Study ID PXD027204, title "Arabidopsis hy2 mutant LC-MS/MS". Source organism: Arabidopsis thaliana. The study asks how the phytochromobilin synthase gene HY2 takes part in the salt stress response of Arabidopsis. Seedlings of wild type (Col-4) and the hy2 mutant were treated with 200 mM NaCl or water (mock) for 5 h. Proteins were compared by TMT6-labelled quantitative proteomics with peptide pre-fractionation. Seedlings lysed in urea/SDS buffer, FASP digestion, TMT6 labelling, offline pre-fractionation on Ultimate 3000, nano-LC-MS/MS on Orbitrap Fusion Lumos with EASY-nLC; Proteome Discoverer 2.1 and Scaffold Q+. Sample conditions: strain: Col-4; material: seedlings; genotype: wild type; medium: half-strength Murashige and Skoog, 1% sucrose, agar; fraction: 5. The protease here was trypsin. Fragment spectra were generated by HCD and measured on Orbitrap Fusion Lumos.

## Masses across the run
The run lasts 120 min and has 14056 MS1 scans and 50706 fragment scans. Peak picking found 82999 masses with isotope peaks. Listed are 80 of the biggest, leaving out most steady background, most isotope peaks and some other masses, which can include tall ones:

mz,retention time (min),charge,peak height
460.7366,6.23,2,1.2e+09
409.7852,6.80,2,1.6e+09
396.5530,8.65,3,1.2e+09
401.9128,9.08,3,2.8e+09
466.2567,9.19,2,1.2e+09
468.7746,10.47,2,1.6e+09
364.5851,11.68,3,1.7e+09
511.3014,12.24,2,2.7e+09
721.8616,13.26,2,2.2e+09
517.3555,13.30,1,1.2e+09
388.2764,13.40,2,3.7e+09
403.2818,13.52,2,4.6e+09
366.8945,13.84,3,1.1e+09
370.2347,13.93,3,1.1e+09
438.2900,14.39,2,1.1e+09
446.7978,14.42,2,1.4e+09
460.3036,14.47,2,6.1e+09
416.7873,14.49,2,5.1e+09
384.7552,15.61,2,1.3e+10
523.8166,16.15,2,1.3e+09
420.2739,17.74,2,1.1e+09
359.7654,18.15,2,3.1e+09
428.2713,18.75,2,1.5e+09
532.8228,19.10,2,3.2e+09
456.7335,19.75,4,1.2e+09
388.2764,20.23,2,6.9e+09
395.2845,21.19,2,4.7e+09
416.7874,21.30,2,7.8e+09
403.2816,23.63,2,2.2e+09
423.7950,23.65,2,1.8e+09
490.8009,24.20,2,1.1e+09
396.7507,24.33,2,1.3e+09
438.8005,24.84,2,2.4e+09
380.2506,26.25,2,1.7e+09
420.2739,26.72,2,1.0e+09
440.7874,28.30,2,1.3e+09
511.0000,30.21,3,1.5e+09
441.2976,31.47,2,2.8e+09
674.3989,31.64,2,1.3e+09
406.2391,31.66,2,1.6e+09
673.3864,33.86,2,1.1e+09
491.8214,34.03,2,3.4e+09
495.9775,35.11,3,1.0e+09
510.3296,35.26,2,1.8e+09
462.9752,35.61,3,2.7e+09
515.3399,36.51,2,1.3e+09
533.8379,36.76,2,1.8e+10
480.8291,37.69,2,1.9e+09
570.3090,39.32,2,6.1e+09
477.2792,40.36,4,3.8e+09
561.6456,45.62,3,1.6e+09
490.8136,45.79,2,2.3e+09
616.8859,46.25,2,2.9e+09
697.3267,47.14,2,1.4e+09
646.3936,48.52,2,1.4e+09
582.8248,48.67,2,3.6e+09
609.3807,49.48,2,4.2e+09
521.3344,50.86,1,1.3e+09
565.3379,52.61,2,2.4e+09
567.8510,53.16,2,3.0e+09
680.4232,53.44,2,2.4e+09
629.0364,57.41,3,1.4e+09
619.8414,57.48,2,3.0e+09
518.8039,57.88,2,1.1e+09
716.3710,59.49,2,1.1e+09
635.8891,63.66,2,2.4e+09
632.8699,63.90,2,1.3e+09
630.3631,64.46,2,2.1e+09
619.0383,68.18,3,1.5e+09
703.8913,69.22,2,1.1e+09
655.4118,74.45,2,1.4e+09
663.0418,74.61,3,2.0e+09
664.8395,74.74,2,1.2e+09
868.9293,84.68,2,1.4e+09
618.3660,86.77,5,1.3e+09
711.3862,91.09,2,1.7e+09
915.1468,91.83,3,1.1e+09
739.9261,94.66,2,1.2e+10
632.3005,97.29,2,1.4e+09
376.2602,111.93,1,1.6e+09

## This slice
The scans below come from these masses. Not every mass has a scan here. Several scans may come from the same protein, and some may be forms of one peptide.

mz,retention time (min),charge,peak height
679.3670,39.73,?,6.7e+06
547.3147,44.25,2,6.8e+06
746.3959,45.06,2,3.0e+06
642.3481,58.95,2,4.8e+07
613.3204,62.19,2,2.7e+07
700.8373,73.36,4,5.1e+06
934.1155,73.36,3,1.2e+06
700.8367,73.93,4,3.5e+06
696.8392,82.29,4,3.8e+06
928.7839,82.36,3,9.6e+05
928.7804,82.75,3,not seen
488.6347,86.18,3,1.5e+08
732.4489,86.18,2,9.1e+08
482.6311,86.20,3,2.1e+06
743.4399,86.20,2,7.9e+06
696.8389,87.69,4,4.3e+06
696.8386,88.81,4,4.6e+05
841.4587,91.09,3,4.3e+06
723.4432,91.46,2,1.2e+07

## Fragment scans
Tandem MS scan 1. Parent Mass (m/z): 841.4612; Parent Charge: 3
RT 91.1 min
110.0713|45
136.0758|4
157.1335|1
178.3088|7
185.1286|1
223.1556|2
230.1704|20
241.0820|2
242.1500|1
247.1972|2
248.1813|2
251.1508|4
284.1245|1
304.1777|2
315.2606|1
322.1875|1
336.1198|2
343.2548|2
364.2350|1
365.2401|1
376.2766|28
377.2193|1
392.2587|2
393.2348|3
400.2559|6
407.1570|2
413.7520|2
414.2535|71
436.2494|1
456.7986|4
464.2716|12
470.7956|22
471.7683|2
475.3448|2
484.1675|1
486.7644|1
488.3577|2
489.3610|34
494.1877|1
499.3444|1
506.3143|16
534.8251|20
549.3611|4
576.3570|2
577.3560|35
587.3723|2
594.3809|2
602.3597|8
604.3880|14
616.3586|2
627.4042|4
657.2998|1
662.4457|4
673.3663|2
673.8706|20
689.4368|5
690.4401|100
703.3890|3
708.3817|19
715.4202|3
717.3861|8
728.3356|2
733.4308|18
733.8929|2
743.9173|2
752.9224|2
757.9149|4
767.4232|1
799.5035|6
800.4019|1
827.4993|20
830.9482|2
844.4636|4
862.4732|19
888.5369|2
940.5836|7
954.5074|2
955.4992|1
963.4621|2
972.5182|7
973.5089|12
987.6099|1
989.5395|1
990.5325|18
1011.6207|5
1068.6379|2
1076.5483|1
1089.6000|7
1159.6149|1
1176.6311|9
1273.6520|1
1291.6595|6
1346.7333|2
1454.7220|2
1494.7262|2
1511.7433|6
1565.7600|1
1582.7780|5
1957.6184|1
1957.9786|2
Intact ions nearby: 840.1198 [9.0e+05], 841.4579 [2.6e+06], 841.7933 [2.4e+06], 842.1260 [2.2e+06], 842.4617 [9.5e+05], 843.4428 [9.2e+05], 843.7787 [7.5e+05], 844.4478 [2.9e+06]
Fragment assignments: imm(H) 110.0713 | imm(Y) 136.0758 | internal AL-CO 157.1335 | internal AL 185.1286 | internal LH-CO 223.1556 | intact tag 230.1704 | internal LAG 242.1500 | internal LH 251.1508 | internal HLA 322.1875 | internal GYD 336.1198 | internal LLH 364.2350 | a1 365.2401 | y1 376.2766 | b1 393.2348 | internal AGYD 407.1570 | b5++ 414.2535 | b2 464.2716 | b6++ 470.7956 | y6-H2O++ 486.7644 | y2 489.3610 | b7++ 506.3143 | b8++ 534.8251 | a3 549.3611 | b3 577.3560 | y3 604.3880 | b9++ 616.3586 | a4 662.4457 | b10++ 673.8706 | b4 690.4401 | b11-H2O++ 708.3817 | y4-H2O 715.4202 | b11++ 717.3861 | y4 733.4308 | b12-H2O++ 757.9149 | a5 799.5035 | b5 827.4993 | b13++ 830.9482 | y5-H2O 844.4636 | y5 862.4732 | b6 940.5836 | y6-H2O 972.5182 | y15++ 973.5089 | y6 990.5325 | b7 1011.6207 | b8 1068.6379 | y7 1089.6000 | y8-NH3 1159.6149 | y8 1176.6311 | y9-H2O 1273.6520 | y9 1291.6595 | b10 1346.7333 | y10 1454.7220 | y11-NH3 1494.7262 | y11 1511.7433 | y12-NH3 1565.7600 | y12 1582.7780
Top candidate: (tmt)-YALLHLAGYDSVQEEDLK(tmt), probability 99%

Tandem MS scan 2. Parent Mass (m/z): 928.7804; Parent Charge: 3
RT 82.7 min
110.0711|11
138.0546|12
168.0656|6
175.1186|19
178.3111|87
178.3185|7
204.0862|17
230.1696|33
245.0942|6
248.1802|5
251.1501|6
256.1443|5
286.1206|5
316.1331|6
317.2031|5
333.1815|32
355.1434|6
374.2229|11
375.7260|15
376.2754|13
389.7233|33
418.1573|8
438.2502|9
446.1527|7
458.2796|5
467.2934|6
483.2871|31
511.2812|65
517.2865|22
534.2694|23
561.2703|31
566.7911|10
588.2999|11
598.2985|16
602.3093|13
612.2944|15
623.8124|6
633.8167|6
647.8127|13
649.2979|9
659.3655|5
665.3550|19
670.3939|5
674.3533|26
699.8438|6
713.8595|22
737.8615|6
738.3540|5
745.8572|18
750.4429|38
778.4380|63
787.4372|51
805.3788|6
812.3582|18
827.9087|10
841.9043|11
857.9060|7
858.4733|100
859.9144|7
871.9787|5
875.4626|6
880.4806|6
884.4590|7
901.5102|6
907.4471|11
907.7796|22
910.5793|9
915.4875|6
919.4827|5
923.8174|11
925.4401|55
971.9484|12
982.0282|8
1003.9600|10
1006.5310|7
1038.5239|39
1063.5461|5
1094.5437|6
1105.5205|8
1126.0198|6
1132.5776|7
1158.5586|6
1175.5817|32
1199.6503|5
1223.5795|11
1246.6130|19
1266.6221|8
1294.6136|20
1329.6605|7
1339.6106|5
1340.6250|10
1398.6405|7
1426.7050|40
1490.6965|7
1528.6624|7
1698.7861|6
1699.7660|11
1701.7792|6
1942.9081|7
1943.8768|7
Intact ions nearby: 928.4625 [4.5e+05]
Fragment assignments: imm(H) 110.0711 | y1 175.1186 | intact tag 230.1696 | internal PM(ox) 245.0942 | internal HI 251.1501 | b3++ 256.1443 | internal PMG 286.1206 | internal APM(ox) 316.1331 | b1 317.2031 | b5++ 333.1815 | b2 374.2229 | b6++ 389.7233 | b7++ 438.2502 | internal PMGC(cam) 446.1527 | a3 483.2871 | b3 511.2812 | y4 534.2694 | y9++ 588.2999 | b10++ 612.2944 | y10++ 623.8124 | b11++ 647.8127 | y5 649.2979 | b5 665.3550 | y12-CH4SO++ 713.8595 | y12++ 745.8572 | a6 750.4429 | b6 778.4380 | b14++ 805.3788 | y6 812.3582 | precursor-CH4SO+++ 907.4471 | precursor-CH4SO+++ isotope 907.7796 | y7 925.4401 | y17-CH4SO++ 971.9484 | y17++ 1003.9600 | b8 1006.5310 | y8 1038.5239 | b9 1063.5461 | b19++ 1126.0198 | y9-NH3 1158.5586 | y9 1175.5817 | b10 1223.5795 | y10 1246.6130 | a11 1266.6221 | b11 1294.6136 | y11-CH4SO 1329.6605 | y12-CH4SO 1426.7050 | y12 1490.6965
Top candidate: (tmt)-SGHPGLPMGC(cam)APM(ox)AHILYDEVMR, probability 99%

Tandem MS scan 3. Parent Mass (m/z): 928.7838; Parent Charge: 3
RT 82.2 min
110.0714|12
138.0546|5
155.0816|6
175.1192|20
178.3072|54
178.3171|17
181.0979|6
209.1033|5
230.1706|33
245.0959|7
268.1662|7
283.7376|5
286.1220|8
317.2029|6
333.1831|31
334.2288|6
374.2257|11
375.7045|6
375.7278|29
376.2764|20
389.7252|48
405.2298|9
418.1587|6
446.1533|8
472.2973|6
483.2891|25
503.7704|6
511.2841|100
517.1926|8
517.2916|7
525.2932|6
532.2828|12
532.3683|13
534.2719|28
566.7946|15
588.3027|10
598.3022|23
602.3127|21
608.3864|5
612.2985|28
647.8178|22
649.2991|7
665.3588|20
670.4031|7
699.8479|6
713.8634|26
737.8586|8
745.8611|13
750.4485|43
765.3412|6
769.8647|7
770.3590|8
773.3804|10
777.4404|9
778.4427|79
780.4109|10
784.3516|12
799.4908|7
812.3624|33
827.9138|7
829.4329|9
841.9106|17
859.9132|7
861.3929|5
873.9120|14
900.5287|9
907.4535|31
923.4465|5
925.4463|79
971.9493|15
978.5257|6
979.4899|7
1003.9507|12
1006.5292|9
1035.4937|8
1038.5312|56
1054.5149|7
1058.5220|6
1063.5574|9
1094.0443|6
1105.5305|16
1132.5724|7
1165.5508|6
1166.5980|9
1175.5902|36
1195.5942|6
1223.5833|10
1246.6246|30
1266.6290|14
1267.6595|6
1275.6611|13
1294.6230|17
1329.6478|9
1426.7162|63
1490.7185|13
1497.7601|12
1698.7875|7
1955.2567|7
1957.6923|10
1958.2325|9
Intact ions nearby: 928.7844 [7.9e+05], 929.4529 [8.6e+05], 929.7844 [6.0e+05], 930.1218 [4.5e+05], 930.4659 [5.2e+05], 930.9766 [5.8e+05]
Same precursor as scan 2. The peaks in common include that scan's y7, y8, y9, y9++, y10, y12, y12++ and y17++.
Fragment assignments: imm(H) 110.0714 | internal PG 155.0816 | y1 175.1192 | internal AH 209.1033 | intact tag 230.1706 | internal PM(ox) 245.0959 | internal PGL 268.1662 | internal PMG 286.1220 | b1 317.2029 | b5++ 333.1831 | b2 374.2257 | b6++ 389.7252 | y3 405.2298 | internal PMGC(cam) 446.1533 | a3 483.2891 | b8++ 503.7704 | b3 511.2841 | internal PMGC(cam)A 517.1926 | b9++ 532.2828 | y4 534.2719 | y9++ 588.3027 | b10++ 612.2985 | b11++ 647.8178 | y5 649.2991 | b5 665.3588 | y12-CH4SO++ 713.8634 | y12++ 745.8611 | a6 750.4485 | b13++ 769.8647 | b6 778.4427 | y6 812.3624 | y14++ 861.3929 | b15++ 873.9120 | precursor-CH4SO+++ 907.4535 | y7 925.4463 | y17-CH4SO++ 971.9493 | y17++ 1003.9507 | b8 1006.5292 | y8 1038.5312 | b9 1063.5574 | y9 1175.5902 | a10 1195.5942 | b10 1223.5833 | y10 1246.6246 | a11 1266.6290 | b11 1294.6230 | y12-CH4SO 1426.7162 | y12 1490.7185 | y13-CH4SO 1497.7601
Top candidate: (tmt)-SGHPGLPMGC(cam)APM(ox)AHILYDEVMR, probability 99%

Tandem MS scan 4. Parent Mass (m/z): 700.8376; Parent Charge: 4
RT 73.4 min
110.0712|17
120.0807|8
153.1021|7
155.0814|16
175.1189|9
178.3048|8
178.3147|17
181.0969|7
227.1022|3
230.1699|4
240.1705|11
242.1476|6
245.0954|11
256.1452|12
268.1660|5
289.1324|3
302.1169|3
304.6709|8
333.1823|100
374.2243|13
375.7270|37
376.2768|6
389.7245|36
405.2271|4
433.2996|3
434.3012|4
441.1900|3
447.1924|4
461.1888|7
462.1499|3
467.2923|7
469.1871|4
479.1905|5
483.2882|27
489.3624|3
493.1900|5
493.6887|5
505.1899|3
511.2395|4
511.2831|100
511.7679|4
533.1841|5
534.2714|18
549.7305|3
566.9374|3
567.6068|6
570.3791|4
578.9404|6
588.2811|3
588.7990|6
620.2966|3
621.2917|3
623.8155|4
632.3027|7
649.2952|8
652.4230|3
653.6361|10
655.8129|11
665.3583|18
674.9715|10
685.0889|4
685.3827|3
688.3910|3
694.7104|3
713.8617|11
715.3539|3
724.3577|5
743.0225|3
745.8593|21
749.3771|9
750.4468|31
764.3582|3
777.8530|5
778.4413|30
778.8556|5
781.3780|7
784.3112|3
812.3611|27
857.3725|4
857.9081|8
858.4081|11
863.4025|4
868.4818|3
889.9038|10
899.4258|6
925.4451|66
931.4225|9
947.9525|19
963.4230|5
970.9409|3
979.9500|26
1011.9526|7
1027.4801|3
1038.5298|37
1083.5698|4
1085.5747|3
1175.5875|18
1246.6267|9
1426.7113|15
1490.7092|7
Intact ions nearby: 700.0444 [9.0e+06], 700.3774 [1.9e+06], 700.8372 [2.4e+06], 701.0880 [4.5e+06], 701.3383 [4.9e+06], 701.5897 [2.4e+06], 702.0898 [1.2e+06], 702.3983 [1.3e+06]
Against scan 3, the neutral mass is about 15.99 Da heavier. The peaks in common include that scan's y5, y6, y7, y8, y9, y10, y12 and y12++. Moved by the same mass, divided by the ion's charge: scan 3's b8++ to 511.7679, b10++ to 620.2966, b11++ to 655.8129, b13++ to 777.8530, y17++ to 1011.9526.
Fragment assignments: imm(H) 110.0712 | internal PG 155.0814 | y1 175.1189 | intact tag 230.1699 | internal PM(ox) 245.0954 | b3++ 256.1452 | internal PGL 268.1660 | y2-NH3 289.1324 | internal PM(ox)G 302.1169 | b4++ 304.6709 | b5++ 333.1823 | b2 374.2243 | b6++ 389.7245 | y3 405.2271 | internal PM(ox)GC(cam) 462.1499 | a3 483.2882 | b3 511.2831 | b8++ 511.7679 | internal PM(ox)GC(cam)A 533.1841 | y4 534.2714 | b10++ 620.2966 | y10++ 623.8155 | y5 649.2952 | b11++ 655.8129 | b5 665.3583 | y17+++ 674.9715 | y12-CH4SO++ 713.8617 | y12++ 745.8593 | y13-CH4SO++ 749.3771 | a6 750.4468 | b13++ 777.8530 | b6 778.4413 | y13++ 781.3780 | y6 812.3611 | y15-CH4SO++ 857.9081 | y15-CH4SO++ isotope 858.4081 | y15++ 889.9038 | y7 925.4451 | y16-CH4SO++ 931.4225 | y16++ 963.4230 | y17-CH4SO++ 979.9500 | y17++ 1011.9526 | y8 1038.5298 | y9 1175.5875 | y10 1246.6267 | y12-CH4SO 1426.7113 | y12 1490.7092
Top candidate: (tmt)-SGHPGLPM(ox)GC(cam)APM(ox)AHILYDEVMR, probability 99%

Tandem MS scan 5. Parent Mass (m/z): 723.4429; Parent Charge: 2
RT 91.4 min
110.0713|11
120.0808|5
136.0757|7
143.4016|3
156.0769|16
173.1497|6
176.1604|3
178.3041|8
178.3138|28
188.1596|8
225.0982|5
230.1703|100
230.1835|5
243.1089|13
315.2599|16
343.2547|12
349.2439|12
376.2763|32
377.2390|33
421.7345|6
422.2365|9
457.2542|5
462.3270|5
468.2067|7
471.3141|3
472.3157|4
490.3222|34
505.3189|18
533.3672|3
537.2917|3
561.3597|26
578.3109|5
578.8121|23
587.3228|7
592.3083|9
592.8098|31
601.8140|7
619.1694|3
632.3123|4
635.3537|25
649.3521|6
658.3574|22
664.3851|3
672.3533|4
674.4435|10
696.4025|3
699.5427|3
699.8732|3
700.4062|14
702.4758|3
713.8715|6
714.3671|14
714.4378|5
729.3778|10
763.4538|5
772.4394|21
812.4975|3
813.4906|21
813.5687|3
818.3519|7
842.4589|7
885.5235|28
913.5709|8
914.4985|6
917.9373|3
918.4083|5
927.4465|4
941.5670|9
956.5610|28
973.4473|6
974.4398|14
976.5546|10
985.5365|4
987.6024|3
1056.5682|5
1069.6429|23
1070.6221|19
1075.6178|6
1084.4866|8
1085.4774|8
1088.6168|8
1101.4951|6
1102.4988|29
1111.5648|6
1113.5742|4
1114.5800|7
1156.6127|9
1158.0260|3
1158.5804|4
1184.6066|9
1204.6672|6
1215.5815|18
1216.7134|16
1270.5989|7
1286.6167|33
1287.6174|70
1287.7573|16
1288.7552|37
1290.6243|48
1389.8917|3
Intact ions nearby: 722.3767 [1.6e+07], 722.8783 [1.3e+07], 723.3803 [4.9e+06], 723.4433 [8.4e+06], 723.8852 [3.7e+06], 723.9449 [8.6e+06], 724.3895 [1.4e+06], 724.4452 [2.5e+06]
Fragment assignments: imm(F) 120.0808 | intact tag 230.1703 | a1 349.2439 | y1 376.2763 | b1 377.2390 | a2 462.3270 | b2-H2O 472.3157 | b2 490.3222 | y2 505.3189 | a3 533.3672 | b3 561.3597 | b4 674.4435 | precursor-H2O++ 714.4378 | y5 772.4394 | y6 885.5235 | a7 913.5709 | b7 941.5670 | y7 956.5610 | y8 1069.6429
Top candidate: (tmt)-FLAID(-h2o)AVEK(tmt), probability 85%

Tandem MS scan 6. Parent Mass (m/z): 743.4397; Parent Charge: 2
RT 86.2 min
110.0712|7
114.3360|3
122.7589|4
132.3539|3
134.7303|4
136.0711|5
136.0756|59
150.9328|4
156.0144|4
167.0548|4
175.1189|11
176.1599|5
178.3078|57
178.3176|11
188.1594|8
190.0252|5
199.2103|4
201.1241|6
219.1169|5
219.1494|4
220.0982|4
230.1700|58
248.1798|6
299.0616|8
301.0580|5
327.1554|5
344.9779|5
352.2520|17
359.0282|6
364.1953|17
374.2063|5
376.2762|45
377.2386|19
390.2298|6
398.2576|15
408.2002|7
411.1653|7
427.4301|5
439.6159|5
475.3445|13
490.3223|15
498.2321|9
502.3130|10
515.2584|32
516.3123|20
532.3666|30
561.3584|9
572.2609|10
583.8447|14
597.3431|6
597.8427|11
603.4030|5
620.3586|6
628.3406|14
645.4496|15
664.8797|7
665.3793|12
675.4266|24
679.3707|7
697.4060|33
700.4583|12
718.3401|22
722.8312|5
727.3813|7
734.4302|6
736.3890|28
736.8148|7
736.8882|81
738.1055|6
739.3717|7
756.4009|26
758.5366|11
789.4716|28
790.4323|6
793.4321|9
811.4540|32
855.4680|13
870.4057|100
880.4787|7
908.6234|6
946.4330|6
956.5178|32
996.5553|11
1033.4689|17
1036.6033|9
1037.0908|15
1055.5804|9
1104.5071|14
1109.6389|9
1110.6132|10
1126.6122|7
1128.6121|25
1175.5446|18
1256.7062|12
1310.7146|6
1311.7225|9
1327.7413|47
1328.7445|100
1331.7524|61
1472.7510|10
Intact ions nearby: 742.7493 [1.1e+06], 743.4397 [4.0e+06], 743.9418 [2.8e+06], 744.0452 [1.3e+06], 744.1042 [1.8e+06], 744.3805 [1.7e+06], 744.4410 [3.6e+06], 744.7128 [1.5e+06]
Fragment assignments: intact tag 230.1700 | y1 376.2762 | b1 377.2386 | b2 490.3223 | b3 561.3584 | y4 697.4060 | precursor-H2O++ 734.4302 | b5 789.4716 | y7 996.5553 | y8 1109.6389
Top candidate: (tmt)-FLAIDAVEK(tmt) and a sodium ion in place of a proton (+21.982 Da), position not fixed by the fragments, probability 40%

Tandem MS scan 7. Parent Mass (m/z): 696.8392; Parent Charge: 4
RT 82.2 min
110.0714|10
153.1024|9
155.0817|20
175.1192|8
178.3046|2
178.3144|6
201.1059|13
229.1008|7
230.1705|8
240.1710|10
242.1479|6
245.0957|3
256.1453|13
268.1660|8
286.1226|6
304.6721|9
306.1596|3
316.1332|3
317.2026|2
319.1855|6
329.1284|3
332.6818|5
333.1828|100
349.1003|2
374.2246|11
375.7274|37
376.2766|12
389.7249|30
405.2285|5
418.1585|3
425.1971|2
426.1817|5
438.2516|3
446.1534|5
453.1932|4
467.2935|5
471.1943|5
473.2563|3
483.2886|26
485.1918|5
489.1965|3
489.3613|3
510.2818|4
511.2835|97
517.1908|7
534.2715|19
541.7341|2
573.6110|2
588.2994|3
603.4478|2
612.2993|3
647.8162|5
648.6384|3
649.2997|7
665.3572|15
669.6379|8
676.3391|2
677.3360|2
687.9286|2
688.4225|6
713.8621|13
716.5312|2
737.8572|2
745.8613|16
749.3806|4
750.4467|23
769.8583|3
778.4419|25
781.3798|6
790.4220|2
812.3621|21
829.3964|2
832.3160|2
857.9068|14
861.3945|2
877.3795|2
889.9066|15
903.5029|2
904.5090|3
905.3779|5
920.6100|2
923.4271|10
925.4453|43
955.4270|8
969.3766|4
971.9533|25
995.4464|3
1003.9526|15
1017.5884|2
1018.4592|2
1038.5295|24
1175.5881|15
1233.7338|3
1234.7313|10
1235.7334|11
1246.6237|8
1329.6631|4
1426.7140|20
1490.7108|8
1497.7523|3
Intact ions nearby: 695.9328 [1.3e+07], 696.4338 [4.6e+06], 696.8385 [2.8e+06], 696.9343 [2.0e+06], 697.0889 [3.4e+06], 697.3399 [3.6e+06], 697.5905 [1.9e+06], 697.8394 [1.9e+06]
Same neutral mass as scan 3, at another charge and at about the same time. The peaks in common include scan 3's y8, y9, y9++, y10, y12, y12++, y14++ and y17++.
Fragment assignments: imm(H) 110.0714 | internal PG 155.0817 | y1 175.1192 | internal PM-CO 201.1059 | internal PM 229.1008 | intact tag 230.1705 | internal PM(ox) 245.0957 | b3++ 256.1453 | internal PGL 268.1660 | internal PMG 286.1226 | b4++ 304.6721 | y2 306.1596 | internal APM(ox) 316.1332 | b1 317.2026 | internal C(cam)AP 329.1284 | b5++ 333.1828 | internal MGC(cam) 349.1003 | b2 374.2246 | b6++ 389.7249 | y3 405.2285 | b7++ 438.2516 | internal PMGC(cam) 446.1534 | internal PM(ox)AH 453.1932 | a3 483.2886 | b3 511.2835 | internal PMGC(cam)A 517.1908 | y4 534.2715 | y9++ 588.2994 | b10++ 612.2993 | b11++ 647.8162 | y5 649.2997 | b5 665.3572 | y17+++ 669.6379 | y12-CH4SO++ 713.8621 | y12++ 745.8613 | y13-CH4SO++ 749.3806 | a6 750.4467 | b13++ 769.8583 | b6 778.4419 | y13++ 781.3798 | y6 812.3621 | y14-CH4SO++ 829.3964 | y15-CH4SO++ 857.9068 | y14++ 861.3945 | y15++ 889.9066 | y16-CH4SO++ 923.4271 | y7 925.4453 | y16++ 955.4270 | y17-CH4SO++ 971.9533 | y17-NH3++ 995.4464 | y17++ 1003.9526 | y8 1038.5295 | y9 1175.5881 | y10 1246.6237 | y11-CH4SO 1329.6631 | y12-CH4SO 1426.7140 | y12 1490.7108 | y13-CH4SO 1497.7523
Top candidate: (tmt)-SGHPGLPMGC(cam)APM(ox)AHILYDEVMR, probability 99%

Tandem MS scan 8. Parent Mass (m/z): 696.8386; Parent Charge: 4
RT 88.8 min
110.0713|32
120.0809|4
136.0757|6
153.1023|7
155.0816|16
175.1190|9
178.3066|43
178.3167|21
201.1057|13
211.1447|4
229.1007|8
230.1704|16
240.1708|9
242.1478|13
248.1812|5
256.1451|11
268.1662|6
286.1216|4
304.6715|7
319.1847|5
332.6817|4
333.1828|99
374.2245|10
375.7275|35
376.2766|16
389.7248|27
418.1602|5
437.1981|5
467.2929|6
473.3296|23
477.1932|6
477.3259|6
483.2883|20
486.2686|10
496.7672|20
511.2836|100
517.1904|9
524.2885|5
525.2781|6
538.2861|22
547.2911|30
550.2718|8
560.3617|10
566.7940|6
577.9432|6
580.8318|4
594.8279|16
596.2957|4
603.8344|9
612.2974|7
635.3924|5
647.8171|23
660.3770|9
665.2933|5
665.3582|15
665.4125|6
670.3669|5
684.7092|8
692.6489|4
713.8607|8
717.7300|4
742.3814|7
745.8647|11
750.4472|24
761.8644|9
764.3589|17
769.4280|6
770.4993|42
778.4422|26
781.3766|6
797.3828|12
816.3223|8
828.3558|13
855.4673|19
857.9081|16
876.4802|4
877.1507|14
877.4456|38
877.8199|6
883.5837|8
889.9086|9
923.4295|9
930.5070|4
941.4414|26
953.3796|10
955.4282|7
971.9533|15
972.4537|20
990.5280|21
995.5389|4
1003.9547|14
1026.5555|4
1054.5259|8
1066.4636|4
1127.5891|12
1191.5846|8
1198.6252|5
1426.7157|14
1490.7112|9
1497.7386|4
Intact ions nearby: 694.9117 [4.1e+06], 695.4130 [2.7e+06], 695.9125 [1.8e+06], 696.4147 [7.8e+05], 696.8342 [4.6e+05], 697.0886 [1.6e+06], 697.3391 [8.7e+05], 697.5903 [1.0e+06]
Same precursor as scan 7, but 7 min later. A modification may sit on another residue here, which would move the fragments between the two sites. Recurring here: scan 7's b11++, y1, y12, y12++, y13++, y15++, y16++ and y17++.
Fragment assignments: imm(H) 110.0713 | imm(Y) 136.0757 | internal PG 155.0816 | y1 175.1190 | internal PM-CO 201.1057 | internal LP 211.1447 | internal PM 229.1007 | intact tag 230.1704 | b3++ 256.1451 | internal PGL 268.1662 | internal PMG 286.1216 | b4++ 304.6715 | b5++ 333.1828 | b2 374.2245 | b6++ 389.7248 | internal PMAH 437.1981 | a3 483.2883 | y4-CH4SO 486.2686 | b3 511.2836 | internal PMGC(cam)A 517.1904 | y4 550.2718 | y9++ 596.2957 | b10++ 612.2974 | b11++ 647.8171 | y5 665.2933 | b5 665.3582 | y12-CH4SO++ 713.8607 | y12++ 745.8647 | a6 750.4472 | b13++ 761.8644 | y6-CH4SO 764.3589 | b6 778.4422 | y13++ 781.3766 | b14++ 797.3828 | y6 828.3558 | y15-CH4SO++ 857.9081 | y7-CH4SO 877.4456 | y15++ 889.9086 | y7-H2O 923.4295 | y7 941.4414 | y16++ 955.4282 | y17-CH4SO++ 971.9533 | y17-CH4SO++ isotope 972.4537 | y8-CH4SO 990.5280 | y17++ 1003.9547 | y8 1054.5259 | y9-CH4SO 1127.5891 | y9 1191.5846 | y10-CH4SO 1198.6252 | y12-CH4SO 1426.7157 | y12 1490.7112
Top candidate: (tmt)-SGHPGLPMGC(cam)APMAHILYDEVM(ox)R, probability 99%

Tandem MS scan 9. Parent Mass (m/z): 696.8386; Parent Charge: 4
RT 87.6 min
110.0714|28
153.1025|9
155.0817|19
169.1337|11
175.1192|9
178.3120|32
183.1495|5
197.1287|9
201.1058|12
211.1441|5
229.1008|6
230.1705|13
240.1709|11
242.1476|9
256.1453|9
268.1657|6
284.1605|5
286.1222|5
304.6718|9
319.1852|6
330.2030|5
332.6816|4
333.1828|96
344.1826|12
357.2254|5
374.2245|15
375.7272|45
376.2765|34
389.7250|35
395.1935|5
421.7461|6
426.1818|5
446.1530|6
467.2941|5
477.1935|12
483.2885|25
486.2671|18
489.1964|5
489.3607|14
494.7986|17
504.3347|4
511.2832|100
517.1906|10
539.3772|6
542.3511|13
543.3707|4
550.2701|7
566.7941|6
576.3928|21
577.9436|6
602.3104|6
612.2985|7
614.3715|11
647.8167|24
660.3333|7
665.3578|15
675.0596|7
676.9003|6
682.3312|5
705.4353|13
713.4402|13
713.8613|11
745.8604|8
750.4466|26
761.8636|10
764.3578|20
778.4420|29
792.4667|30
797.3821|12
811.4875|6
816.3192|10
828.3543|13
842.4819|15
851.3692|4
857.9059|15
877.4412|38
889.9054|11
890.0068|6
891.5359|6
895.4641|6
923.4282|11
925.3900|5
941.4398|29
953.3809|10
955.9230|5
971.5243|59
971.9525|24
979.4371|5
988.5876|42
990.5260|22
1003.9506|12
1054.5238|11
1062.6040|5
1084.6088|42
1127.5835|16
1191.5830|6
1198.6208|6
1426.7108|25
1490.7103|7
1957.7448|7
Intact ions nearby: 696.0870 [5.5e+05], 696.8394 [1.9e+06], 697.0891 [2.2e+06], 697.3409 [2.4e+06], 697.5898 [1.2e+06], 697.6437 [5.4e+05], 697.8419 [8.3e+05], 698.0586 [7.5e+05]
The same precursor as scan 8. The peaks in common include scan 8's y6, y7, y8, y9, y12, y12++, y15++ and y17++.
Fragment assignments: imm(H) 110.0714 | y1 175.1192 | intact tag 230.1705 | b3++ 256.1453 | internal PGL 268.1657 | internal PMG 286.1222 | b4++ 304.6718 | b5++ 333.1828 | y3-CH4SO 357.2254 | b2 374.2245 | b6++ 389.7250 | internal PMGC(cam) 446.1530 | a3 483.2885 | y4-CH4SO 486.2671 | b3 511.2832 | internal PMGC(cam)A 517.1906 | y4 550.2701 | b10++ 612.2985 | b11++ 647.8167 | b5 665.3578 | y12-CH4SO++ 713.8613 | y12++ 745.8604 | a6 750.4466 | b13++ 761.8636 | y6-CH4SO 764.3578 | b6 778.4420 | b14++ 797.3821 | y6 828.3543 | y15-CH4SO++ 857.9059 | y7-CH4SO 877.4412 | y15++ 889.9054 | y7-H2O 923.4282 | y7 941.4398 | y17-CH4SO++ 971.9525 | y8-CH4SO 990.5260 | y17++ 1003.9506 | y8 1054.5238 | y9-CH4SO 1127.5835 | y9 1191.5830 | y10-CH4SO 1198.6208 | y12-CH4SO 1426.7108 | y12 1490.7103
Top candidate: (tmt)-SGHPGLPMGC(cam)APMAHILYDEVM(ox)R, probability 99%

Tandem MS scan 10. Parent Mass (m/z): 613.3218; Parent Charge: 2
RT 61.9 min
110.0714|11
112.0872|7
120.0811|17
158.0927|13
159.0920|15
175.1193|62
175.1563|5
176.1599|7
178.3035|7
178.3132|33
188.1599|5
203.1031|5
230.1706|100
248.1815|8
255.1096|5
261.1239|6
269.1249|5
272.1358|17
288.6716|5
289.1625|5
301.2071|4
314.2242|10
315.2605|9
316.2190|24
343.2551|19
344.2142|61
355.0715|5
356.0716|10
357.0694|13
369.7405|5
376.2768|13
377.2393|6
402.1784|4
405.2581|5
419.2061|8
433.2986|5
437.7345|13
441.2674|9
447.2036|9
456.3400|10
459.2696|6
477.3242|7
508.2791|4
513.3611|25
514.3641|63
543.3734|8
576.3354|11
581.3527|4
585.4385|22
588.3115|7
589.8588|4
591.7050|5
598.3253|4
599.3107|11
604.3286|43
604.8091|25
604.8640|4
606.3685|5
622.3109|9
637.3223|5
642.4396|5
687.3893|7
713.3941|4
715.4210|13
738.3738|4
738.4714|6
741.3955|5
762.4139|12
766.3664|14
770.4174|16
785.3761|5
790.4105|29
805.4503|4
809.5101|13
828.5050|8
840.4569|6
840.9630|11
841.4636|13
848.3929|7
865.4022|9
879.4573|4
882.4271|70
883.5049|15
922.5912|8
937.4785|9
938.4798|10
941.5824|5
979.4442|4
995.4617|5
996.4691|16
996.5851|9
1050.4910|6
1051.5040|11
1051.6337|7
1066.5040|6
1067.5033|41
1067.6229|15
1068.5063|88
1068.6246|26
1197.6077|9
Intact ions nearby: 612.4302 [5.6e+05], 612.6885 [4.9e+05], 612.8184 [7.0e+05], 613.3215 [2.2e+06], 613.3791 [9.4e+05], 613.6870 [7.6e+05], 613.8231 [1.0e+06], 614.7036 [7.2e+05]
Fragment assignments: imm(R-NH3) 112.0872 | imm(F) 120.0811 | y1-NH3 158.0927 | imm(W) 159.0920 | y1 175.1193 | intact tag 230.1706 | y2-NH3 272.1358 | y2 289.1625 | a1 316.2190 | b1 344.2142 | y3-NH3 419.2061 | b2 441.2674 | internal PYW 447.2036 | a3 576.3354 | b3 604.3286 | precursor-NH3++ 604.8091 | y4 622.3109 | a4 762.4139 | y5 785.3761 | b4 790.4105 | y6-NH3 865.4022 | y6 882.4271 | b5 937.4785 | b5 isotope 938.4798
Top candidate: (tmt)-NPYWFNR, probability 99%

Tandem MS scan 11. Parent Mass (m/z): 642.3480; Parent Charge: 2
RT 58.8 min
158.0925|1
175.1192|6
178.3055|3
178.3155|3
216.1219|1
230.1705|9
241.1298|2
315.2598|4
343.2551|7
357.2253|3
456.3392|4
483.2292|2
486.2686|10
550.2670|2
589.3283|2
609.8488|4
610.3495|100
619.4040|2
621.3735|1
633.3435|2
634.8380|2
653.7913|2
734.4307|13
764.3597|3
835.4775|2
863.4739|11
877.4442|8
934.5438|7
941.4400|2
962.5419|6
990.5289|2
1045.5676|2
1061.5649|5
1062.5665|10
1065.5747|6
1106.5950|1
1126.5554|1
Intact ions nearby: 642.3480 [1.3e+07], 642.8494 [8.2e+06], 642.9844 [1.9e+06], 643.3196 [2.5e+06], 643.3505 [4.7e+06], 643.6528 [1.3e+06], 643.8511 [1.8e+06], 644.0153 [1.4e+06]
Compared with scan 8, the neutral mass is about 1500.64 Da lighter. The peaks in common include that scan's y1, y4 and y7.
Fragment assignments: y1-NH3 158.0925 | y1 175.1192 | intact tag 230.1705 | a1 315.2598 | b1 343.2551 | y3-CH4SO 357.2253 | b2 456.3392 | y4-CH4SO 486.2686 | y4 550.2670 | precursor-CH4SO++ 610.3495 | b3 619.4040 | precursor-H2O++ 633.3435 | b4 734.4307 | y6-CH4SO 764.3597 | a5 835.4775 | b5 863.4739 | y7-CH4SO 877.4442 | a6 934.5438 | y7 941.4400 | b6 962.5419
Top candidate: (tmt)-ILYDEVM(ox)R, probability 99%

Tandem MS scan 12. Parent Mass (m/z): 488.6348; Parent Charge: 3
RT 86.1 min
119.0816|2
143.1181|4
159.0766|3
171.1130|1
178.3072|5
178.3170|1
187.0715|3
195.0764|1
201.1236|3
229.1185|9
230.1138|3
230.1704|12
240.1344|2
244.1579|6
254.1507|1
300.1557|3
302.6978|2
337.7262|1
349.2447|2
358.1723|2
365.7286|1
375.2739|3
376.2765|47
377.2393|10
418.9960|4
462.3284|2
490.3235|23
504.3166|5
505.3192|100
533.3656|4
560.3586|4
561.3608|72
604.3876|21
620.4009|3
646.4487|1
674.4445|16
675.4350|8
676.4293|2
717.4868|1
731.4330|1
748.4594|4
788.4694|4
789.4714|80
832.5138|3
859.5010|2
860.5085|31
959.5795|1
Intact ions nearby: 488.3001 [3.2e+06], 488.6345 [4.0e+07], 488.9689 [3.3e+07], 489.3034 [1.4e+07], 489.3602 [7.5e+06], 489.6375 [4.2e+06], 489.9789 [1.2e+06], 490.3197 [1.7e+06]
Relative to scan 5, this peptide measures about 18.01 Da heavier. The peaks in common include scan 5's b1, b2, b3, b4, y1 and y2. Moved by the same mass: that scan's b7 to 959.5795.
Fragment assignments: internal AV-CO 143.1181 | internal DA-CO 159.0766 | internal AV 171.1130 | internal DA 187.0715 | internal ID-CO 201.1236 | internal ID 229.1185 | intact tag 230.1704 | y2-H2O++ 244.1579 | internal AID 300.1557 | y3++ 302.6978 | a1 349.2447 | y1 376.2765 | b1 377.2393 | a2 462.3284 | b2 490.3235 | y2 505.3192 | a3 533.3656 | b3 561.3608 | y3 604.3876 | a4 646.4487 | b4 674.4445 | b5 789.4714 | a6 832.5138 | b6 860.5085 | b7 959.5795
Top candidate: (tmt)-FLAIDAVEK(tmt), probability 99%

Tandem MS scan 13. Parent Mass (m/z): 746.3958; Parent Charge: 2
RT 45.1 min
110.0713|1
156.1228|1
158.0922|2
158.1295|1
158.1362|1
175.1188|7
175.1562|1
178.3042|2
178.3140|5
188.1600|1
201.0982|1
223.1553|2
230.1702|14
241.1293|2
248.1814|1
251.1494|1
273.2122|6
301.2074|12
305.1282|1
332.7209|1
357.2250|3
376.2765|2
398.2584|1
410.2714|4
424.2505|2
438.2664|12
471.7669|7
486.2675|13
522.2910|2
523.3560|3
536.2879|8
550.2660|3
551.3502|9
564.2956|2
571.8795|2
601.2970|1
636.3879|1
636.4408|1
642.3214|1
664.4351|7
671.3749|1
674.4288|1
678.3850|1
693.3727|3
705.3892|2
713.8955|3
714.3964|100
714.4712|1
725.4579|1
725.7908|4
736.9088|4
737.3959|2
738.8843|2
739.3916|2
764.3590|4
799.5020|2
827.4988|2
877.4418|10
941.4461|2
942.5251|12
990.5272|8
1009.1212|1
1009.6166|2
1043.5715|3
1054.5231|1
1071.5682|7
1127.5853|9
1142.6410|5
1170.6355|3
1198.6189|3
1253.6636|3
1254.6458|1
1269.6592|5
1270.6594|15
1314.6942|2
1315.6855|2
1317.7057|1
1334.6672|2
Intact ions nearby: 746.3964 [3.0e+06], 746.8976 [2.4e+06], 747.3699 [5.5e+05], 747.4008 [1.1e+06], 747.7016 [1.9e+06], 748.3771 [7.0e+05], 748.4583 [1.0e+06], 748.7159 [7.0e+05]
Compared with scan 11, this peptide measures about 208.10 Da heavier. Shared peaks include scan 11's y1, y4 and y7. Shifted by that mass: that scan's b1 to 551.3502 (b3 here), b2 to 664.4351 (b4 here), b3 to 827.4988 (b5 here), b4 to 942.5251 (b6 here), b5 to 1071.5682 (b7 here).
Fragment assignments: imm(H) 110.0713 | y1-NH3 158.0922 | y1 175.1188 | intact tag 230.1702 | a1 273.2122 | b1 301.2074 | y2-NH3 305.1282 | y3-CH4SO 357.2250 | a2 410.2714 | b2 438.2664 | b6++ 471.7669 | y4-CH4SO 486.2675 | a3 523.3560 | b7++ 536.2879 | y4 550.2660 | b3 551.3502 | y5-CH4SO 601.2970 | a4 636.4408 | b4 664.4351 | precursor-CH4SO++ 714.3964 | precursor-H2O++ 737.3959 | y6-CH4SO 764.3590 | a5 799.5020 | b5 827.4988 | y7-CH4SO 877.4418 | y7 941.4461 | b6 942.5251 | y8-CH4SO 990.5272 | a7 1043.5715 | y8 1054.5231 | b7 1071.5682 | y9-CH4SO 1127.5853 | a8 1142.6410 | b8 1170.6355
Top candidate: (tmt)-AHILYDEVM(ox)R, probability 99%

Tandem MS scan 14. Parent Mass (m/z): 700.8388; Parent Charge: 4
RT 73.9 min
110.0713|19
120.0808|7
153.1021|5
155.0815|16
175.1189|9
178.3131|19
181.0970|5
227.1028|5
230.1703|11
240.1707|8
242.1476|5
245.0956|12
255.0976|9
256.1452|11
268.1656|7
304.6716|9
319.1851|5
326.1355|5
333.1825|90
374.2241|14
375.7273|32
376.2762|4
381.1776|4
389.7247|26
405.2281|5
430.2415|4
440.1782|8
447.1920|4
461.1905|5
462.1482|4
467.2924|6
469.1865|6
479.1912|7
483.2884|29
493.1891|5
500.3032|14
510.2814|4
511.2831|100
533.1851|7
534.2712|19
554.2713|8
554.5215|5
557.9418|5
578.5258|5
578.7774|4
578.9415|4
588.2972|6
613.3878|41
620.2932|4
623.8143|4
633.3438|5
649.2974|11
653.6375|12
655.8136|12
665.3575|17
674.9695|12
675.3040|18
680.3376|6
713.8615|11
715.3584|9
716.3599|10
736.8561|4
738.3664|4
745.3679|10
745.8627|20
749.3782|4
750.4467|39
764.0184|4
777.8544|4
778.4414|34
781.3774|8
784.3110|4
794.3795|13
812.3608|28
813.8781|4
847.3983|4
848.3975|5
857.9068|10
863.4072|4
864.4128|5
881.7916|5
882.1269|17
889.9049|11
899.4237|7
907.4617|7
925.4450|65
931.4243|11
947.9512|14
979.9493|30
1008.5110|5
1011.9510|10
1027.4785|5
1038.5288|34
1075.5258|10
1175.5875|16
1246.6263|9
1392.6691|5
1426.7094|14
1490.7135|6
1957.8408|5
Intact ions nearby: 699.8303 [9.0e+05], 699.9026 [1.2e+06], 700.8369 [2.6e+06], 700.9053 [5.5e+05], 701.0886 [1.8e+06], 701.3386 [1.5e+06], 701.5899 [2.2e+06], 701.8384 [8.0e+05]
Same precursor as scan 4. The peaks in common include that scan's y10, y10++, y12, y12++, y13++, y15++, y17++ and y17+++.
Fragment assignments: imm(H) 110.0713 | internal PG 155.0815 | y1 175.1189 | intact tag 230.1703 | internal PM(ox) 245.0956 | b3++ 256.1452 | internal PGL 268.1656 | b4++ 304.6716 | b5++ 333.1825 | b2 374.2241 | b6++ 389.7247 | y3 405.2281 | internal PM(ox)GC(cam) 462.1482 | a3 483.2884 | b3 511.2831 | internal PM(ox)GC(cam)A 533.1851 | y4 534.2712 | y9++ 588.2972 | b10++ 620.2932 | y10++ 623.8143 | y5 649.2974 | b11++ 655.8136 | b5 665.3575 | y17+++ 674.9695 | y17+++ isotope 675.3040 | y12-CH4SO++ 713.8615 | y12-H2O++ 736.8561 | y12++ 745.8627 | y13-CH4SO++ 749.3782 | a6 750.4467 | y20+++ 764.0184 | b13++ 777.8544 | b6 778.4414 | y13++ 781.3774 | y6 812.3608 | y15-CH4SO++ 857.9068 | y15++ 889.9049 | y7 925.4450 | y17-CH4SO++ 979.9493 | y17++ 1011.9510 | y8 1038.5288 | y9 1175.5875 | y10 1246.6263 | y12-CH4SO 1426.7094 | y12 1490.7135
Top candidate: (tmt)-SGHPGLPM(ox)GC(cam)APM(ox)AHILYDEVMR, probability 99%

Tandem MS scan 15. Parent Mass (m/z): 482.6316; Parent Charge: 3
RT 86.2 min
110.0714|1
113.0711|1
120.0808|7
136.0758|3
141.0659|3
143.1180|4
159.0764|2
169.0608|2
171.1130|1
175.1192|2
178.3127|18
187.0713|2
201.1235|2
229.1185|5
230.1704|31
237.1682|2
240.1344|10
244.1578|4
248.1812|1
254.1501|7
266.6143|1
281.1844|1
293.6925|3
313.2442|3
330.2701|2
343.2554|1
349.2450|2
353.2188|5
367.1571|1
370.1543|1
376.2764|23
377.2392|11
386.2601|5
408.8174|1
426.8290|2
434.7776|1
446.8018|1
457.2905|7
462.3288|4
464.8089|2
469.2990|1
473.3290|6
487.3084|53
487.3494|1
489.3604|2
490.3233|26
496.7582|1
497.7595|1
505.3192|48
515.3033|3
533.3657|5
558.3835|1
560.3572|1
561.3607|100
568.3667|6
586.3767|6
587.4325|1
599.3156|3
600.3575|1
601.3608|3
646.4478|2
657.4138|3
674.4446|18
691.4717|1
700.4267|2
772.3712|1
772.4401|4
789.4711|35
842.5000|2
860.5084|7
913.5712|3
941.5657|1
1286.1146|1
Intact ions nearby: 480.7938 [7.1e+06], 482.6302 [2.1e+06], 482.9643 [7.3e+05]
The same neutral mass as scan 5, at another charge, but 5 min earlier. A modification may sit on another residue here, which would move the fragments between the two sites. Recurring here: that scan's b1, b2, b3, b4, y1 and y5.
Fragment assignments: imm(F) 120.0808 | internal AV-CO 143.1180 | internal DA-CO 159.0764 | internal AV 171.1130 | internal DA 187.0713 | internal ID-CO 201.1235 | internal ID 229.1185 | intact tag 230.1704 | y2++ 244.1578 | y3++ 293.6925 | a1 349.2450 | y1 376.2764 | b1 377.2392 | a2 462.3288 | y2-H2O 469.2990 | y2 487.3084 | b2 490.3233 | a3 533.3657 | b3 561.3607 | y3-H2O 568.3667 | y3 586.3767 | a4 646.4478 | y4 657.4138 | b4 674.4446 | y5 772.4401 | b5 789.4711 | b6-H2O 842.5000 | b6 860.5084 | b7-H2O 941.5657
Top candidate: (tmt)-FLAIDAVE(-h2o)K(tmt), probability 90%

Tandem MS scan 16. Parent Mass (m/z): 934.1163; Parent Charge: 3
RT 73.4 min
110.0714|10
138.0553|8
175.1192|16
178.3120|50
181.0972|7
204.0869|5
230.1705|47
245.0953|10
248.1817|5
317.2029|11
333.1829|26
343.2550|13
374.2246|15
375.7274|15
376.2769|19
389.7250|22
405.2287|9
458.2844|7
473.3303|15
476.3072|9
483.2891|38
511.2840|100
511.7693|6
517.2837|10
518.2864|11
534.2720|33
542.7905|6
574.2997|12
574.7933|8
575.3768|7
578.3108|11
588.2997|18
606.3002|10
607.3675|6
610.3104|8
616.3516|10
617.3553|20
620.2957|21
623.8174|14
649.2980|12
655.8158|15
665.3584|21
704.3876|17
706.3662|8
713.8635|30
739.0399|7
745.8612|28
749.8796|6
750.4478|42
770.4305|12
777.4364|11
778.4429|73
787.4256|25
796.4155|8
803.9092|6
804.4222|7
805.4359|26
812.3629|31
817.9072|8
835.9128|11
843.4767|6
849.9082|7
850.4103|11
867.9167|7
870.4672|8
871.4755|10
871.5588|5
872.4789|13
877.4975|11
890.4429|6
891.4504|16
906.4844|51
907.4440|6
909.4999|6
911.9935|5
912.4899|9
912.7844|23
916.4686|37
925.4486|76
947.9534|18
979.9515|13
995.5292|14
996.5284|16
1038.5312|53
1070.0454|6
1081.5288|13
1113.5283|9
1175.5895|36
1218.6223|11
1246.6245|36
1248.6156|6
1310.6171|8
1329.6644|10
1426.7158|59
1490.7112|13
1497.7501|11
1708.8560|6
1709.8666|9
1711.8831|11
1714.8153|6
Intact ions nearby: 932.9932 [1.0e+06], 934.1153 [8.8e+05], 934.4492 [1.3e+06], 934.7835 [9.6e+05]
The same neutral mass as scan 14, in a different charge state and at about the same time. Recurring here: that scan's y7, y8, y9, y9++, y10, y10++, y12 and y12++.
Fragment assignments: imm(H) 110.0714 | y1 175.1192 | intact tag 230.1705 | internal PM(ox) 245.0953 | b1 317.2029 | b5++ 333.1829 | b2 374.2246 | b6++ 389.7250 | y3 405.2287 | a3 483.2891 | b3 511.2840 | b8++ 511.7693 | y4 534.2720 | y9++ 588.2997 | b10++ 620.2957 | y10++ 623.8174 | y5 649.2980 | b11++ 655.8158 | b5 665.3584 | y12-CH4SO++ 713.8635 | y12++ 745.8612 | a6 750.4478 | b6 778.4429 | y6 812.3629 | y7-H2O 907.4440 | precursor-CH4SO+++ 912.7844 | y7 925.4486 | y8 1038.5312 | y9 1175.5895 | y10 1246.6245 | b11 1310.6171 | y11-CH4SO 1329.6644 | y12-CH4SO 1426.7158 | y12 1490.7112 | y13-CH4SO 1497.7501 | y15-CH4SO 1714.8153
Top candidate: (tmt)-SGHPGLPM(ox)GC(cam)APM(ox)AHILYDEVMR, probability 99%

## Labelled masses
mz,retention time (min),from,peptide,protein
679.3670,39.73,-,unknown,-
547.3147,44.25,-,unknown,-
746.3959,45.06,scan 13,(tmt)-AHILYDEVM(ox)R,TKL-1
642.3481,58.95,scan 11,(tmt)-ILYDEVM(ox)R,TKL-1
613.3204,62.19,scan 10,(tmt)-NPYWFNR,TKL-1 (or a close relative)
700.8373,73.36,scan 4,(tmt)-SGHPGLPM(ox)GC(cam)APM(ox)AHILYDEVMR,TKL-1
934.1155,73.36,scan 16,(tmt)-SGHPGLPM(ox)GC(cam)APM(ox)AHILYDEVMR,TKL-1
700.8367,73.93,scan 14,(tmt)-SGHPGLPM(ox)GC(cam)APM(ox)AHILYDEVMR,TKL-1
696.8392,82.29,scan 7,(tmt)-SGHPGLPMGC(cam)APM(ox)AHILYDEVMR,TKL-1
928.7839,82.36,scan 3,(tmt)-SGHPGLPMGC(cam)APM(ox)AHILYDEVMR,TKL-1
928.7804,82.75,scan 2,(tmt)-SGHPGLPMGC(cam)APM(ox)AHILYDEVMR,TKL-1
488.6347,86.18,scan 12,(tmt)-FLAIDAVEK(tmt),TKL-1 (or a close relative)
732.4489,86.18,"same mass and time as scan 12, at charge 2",(tmt)-FLAIDAVEK(tmt),TKL-1 (or a close relative)
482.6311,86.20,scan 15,(tmt)-FLAIDAVE(-h2o)K(tmt),TKL-1 (or a close relative)
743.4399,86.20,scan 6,(tmt)-FLAIDAVEK(tmt) with a sodium ion in place of a proton (+21.982 Da); the site is not settled (only a guess),"TKL-1 (or a close relative), if the peptide is right"
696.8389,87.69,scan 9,(tmt)-SGHPGLPMGC(cam)APMAHILYDEVM(ox)R,TKL-1
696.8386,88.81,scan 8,(tmt)-SGHPGLPMGC(cam)APMAHILYDEVM(ox)R,TKL-1
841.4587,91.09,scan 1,(tmt)-YALLHLAGYDSVQEEDLK(tmt),TKL-1
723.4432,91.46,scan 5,(tmt)-FLAID(-h2o)AVEK(tmt),TKL-1 (or a close relative)

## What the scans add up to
- Scans 1, 2, 3, 4, 5, 7, 8, 9, 10, 11, 12, 13, 14, 15 and 16: 6 peptides of Transketolase-1, chloroplastic (TKL-1, Q8RWV0). These scans cover residues 90-98, 101-123, 128-134 and 149-166 of its 741 residues. 2 of the peptides could also come from a close relative. Scan 6 may belong here too.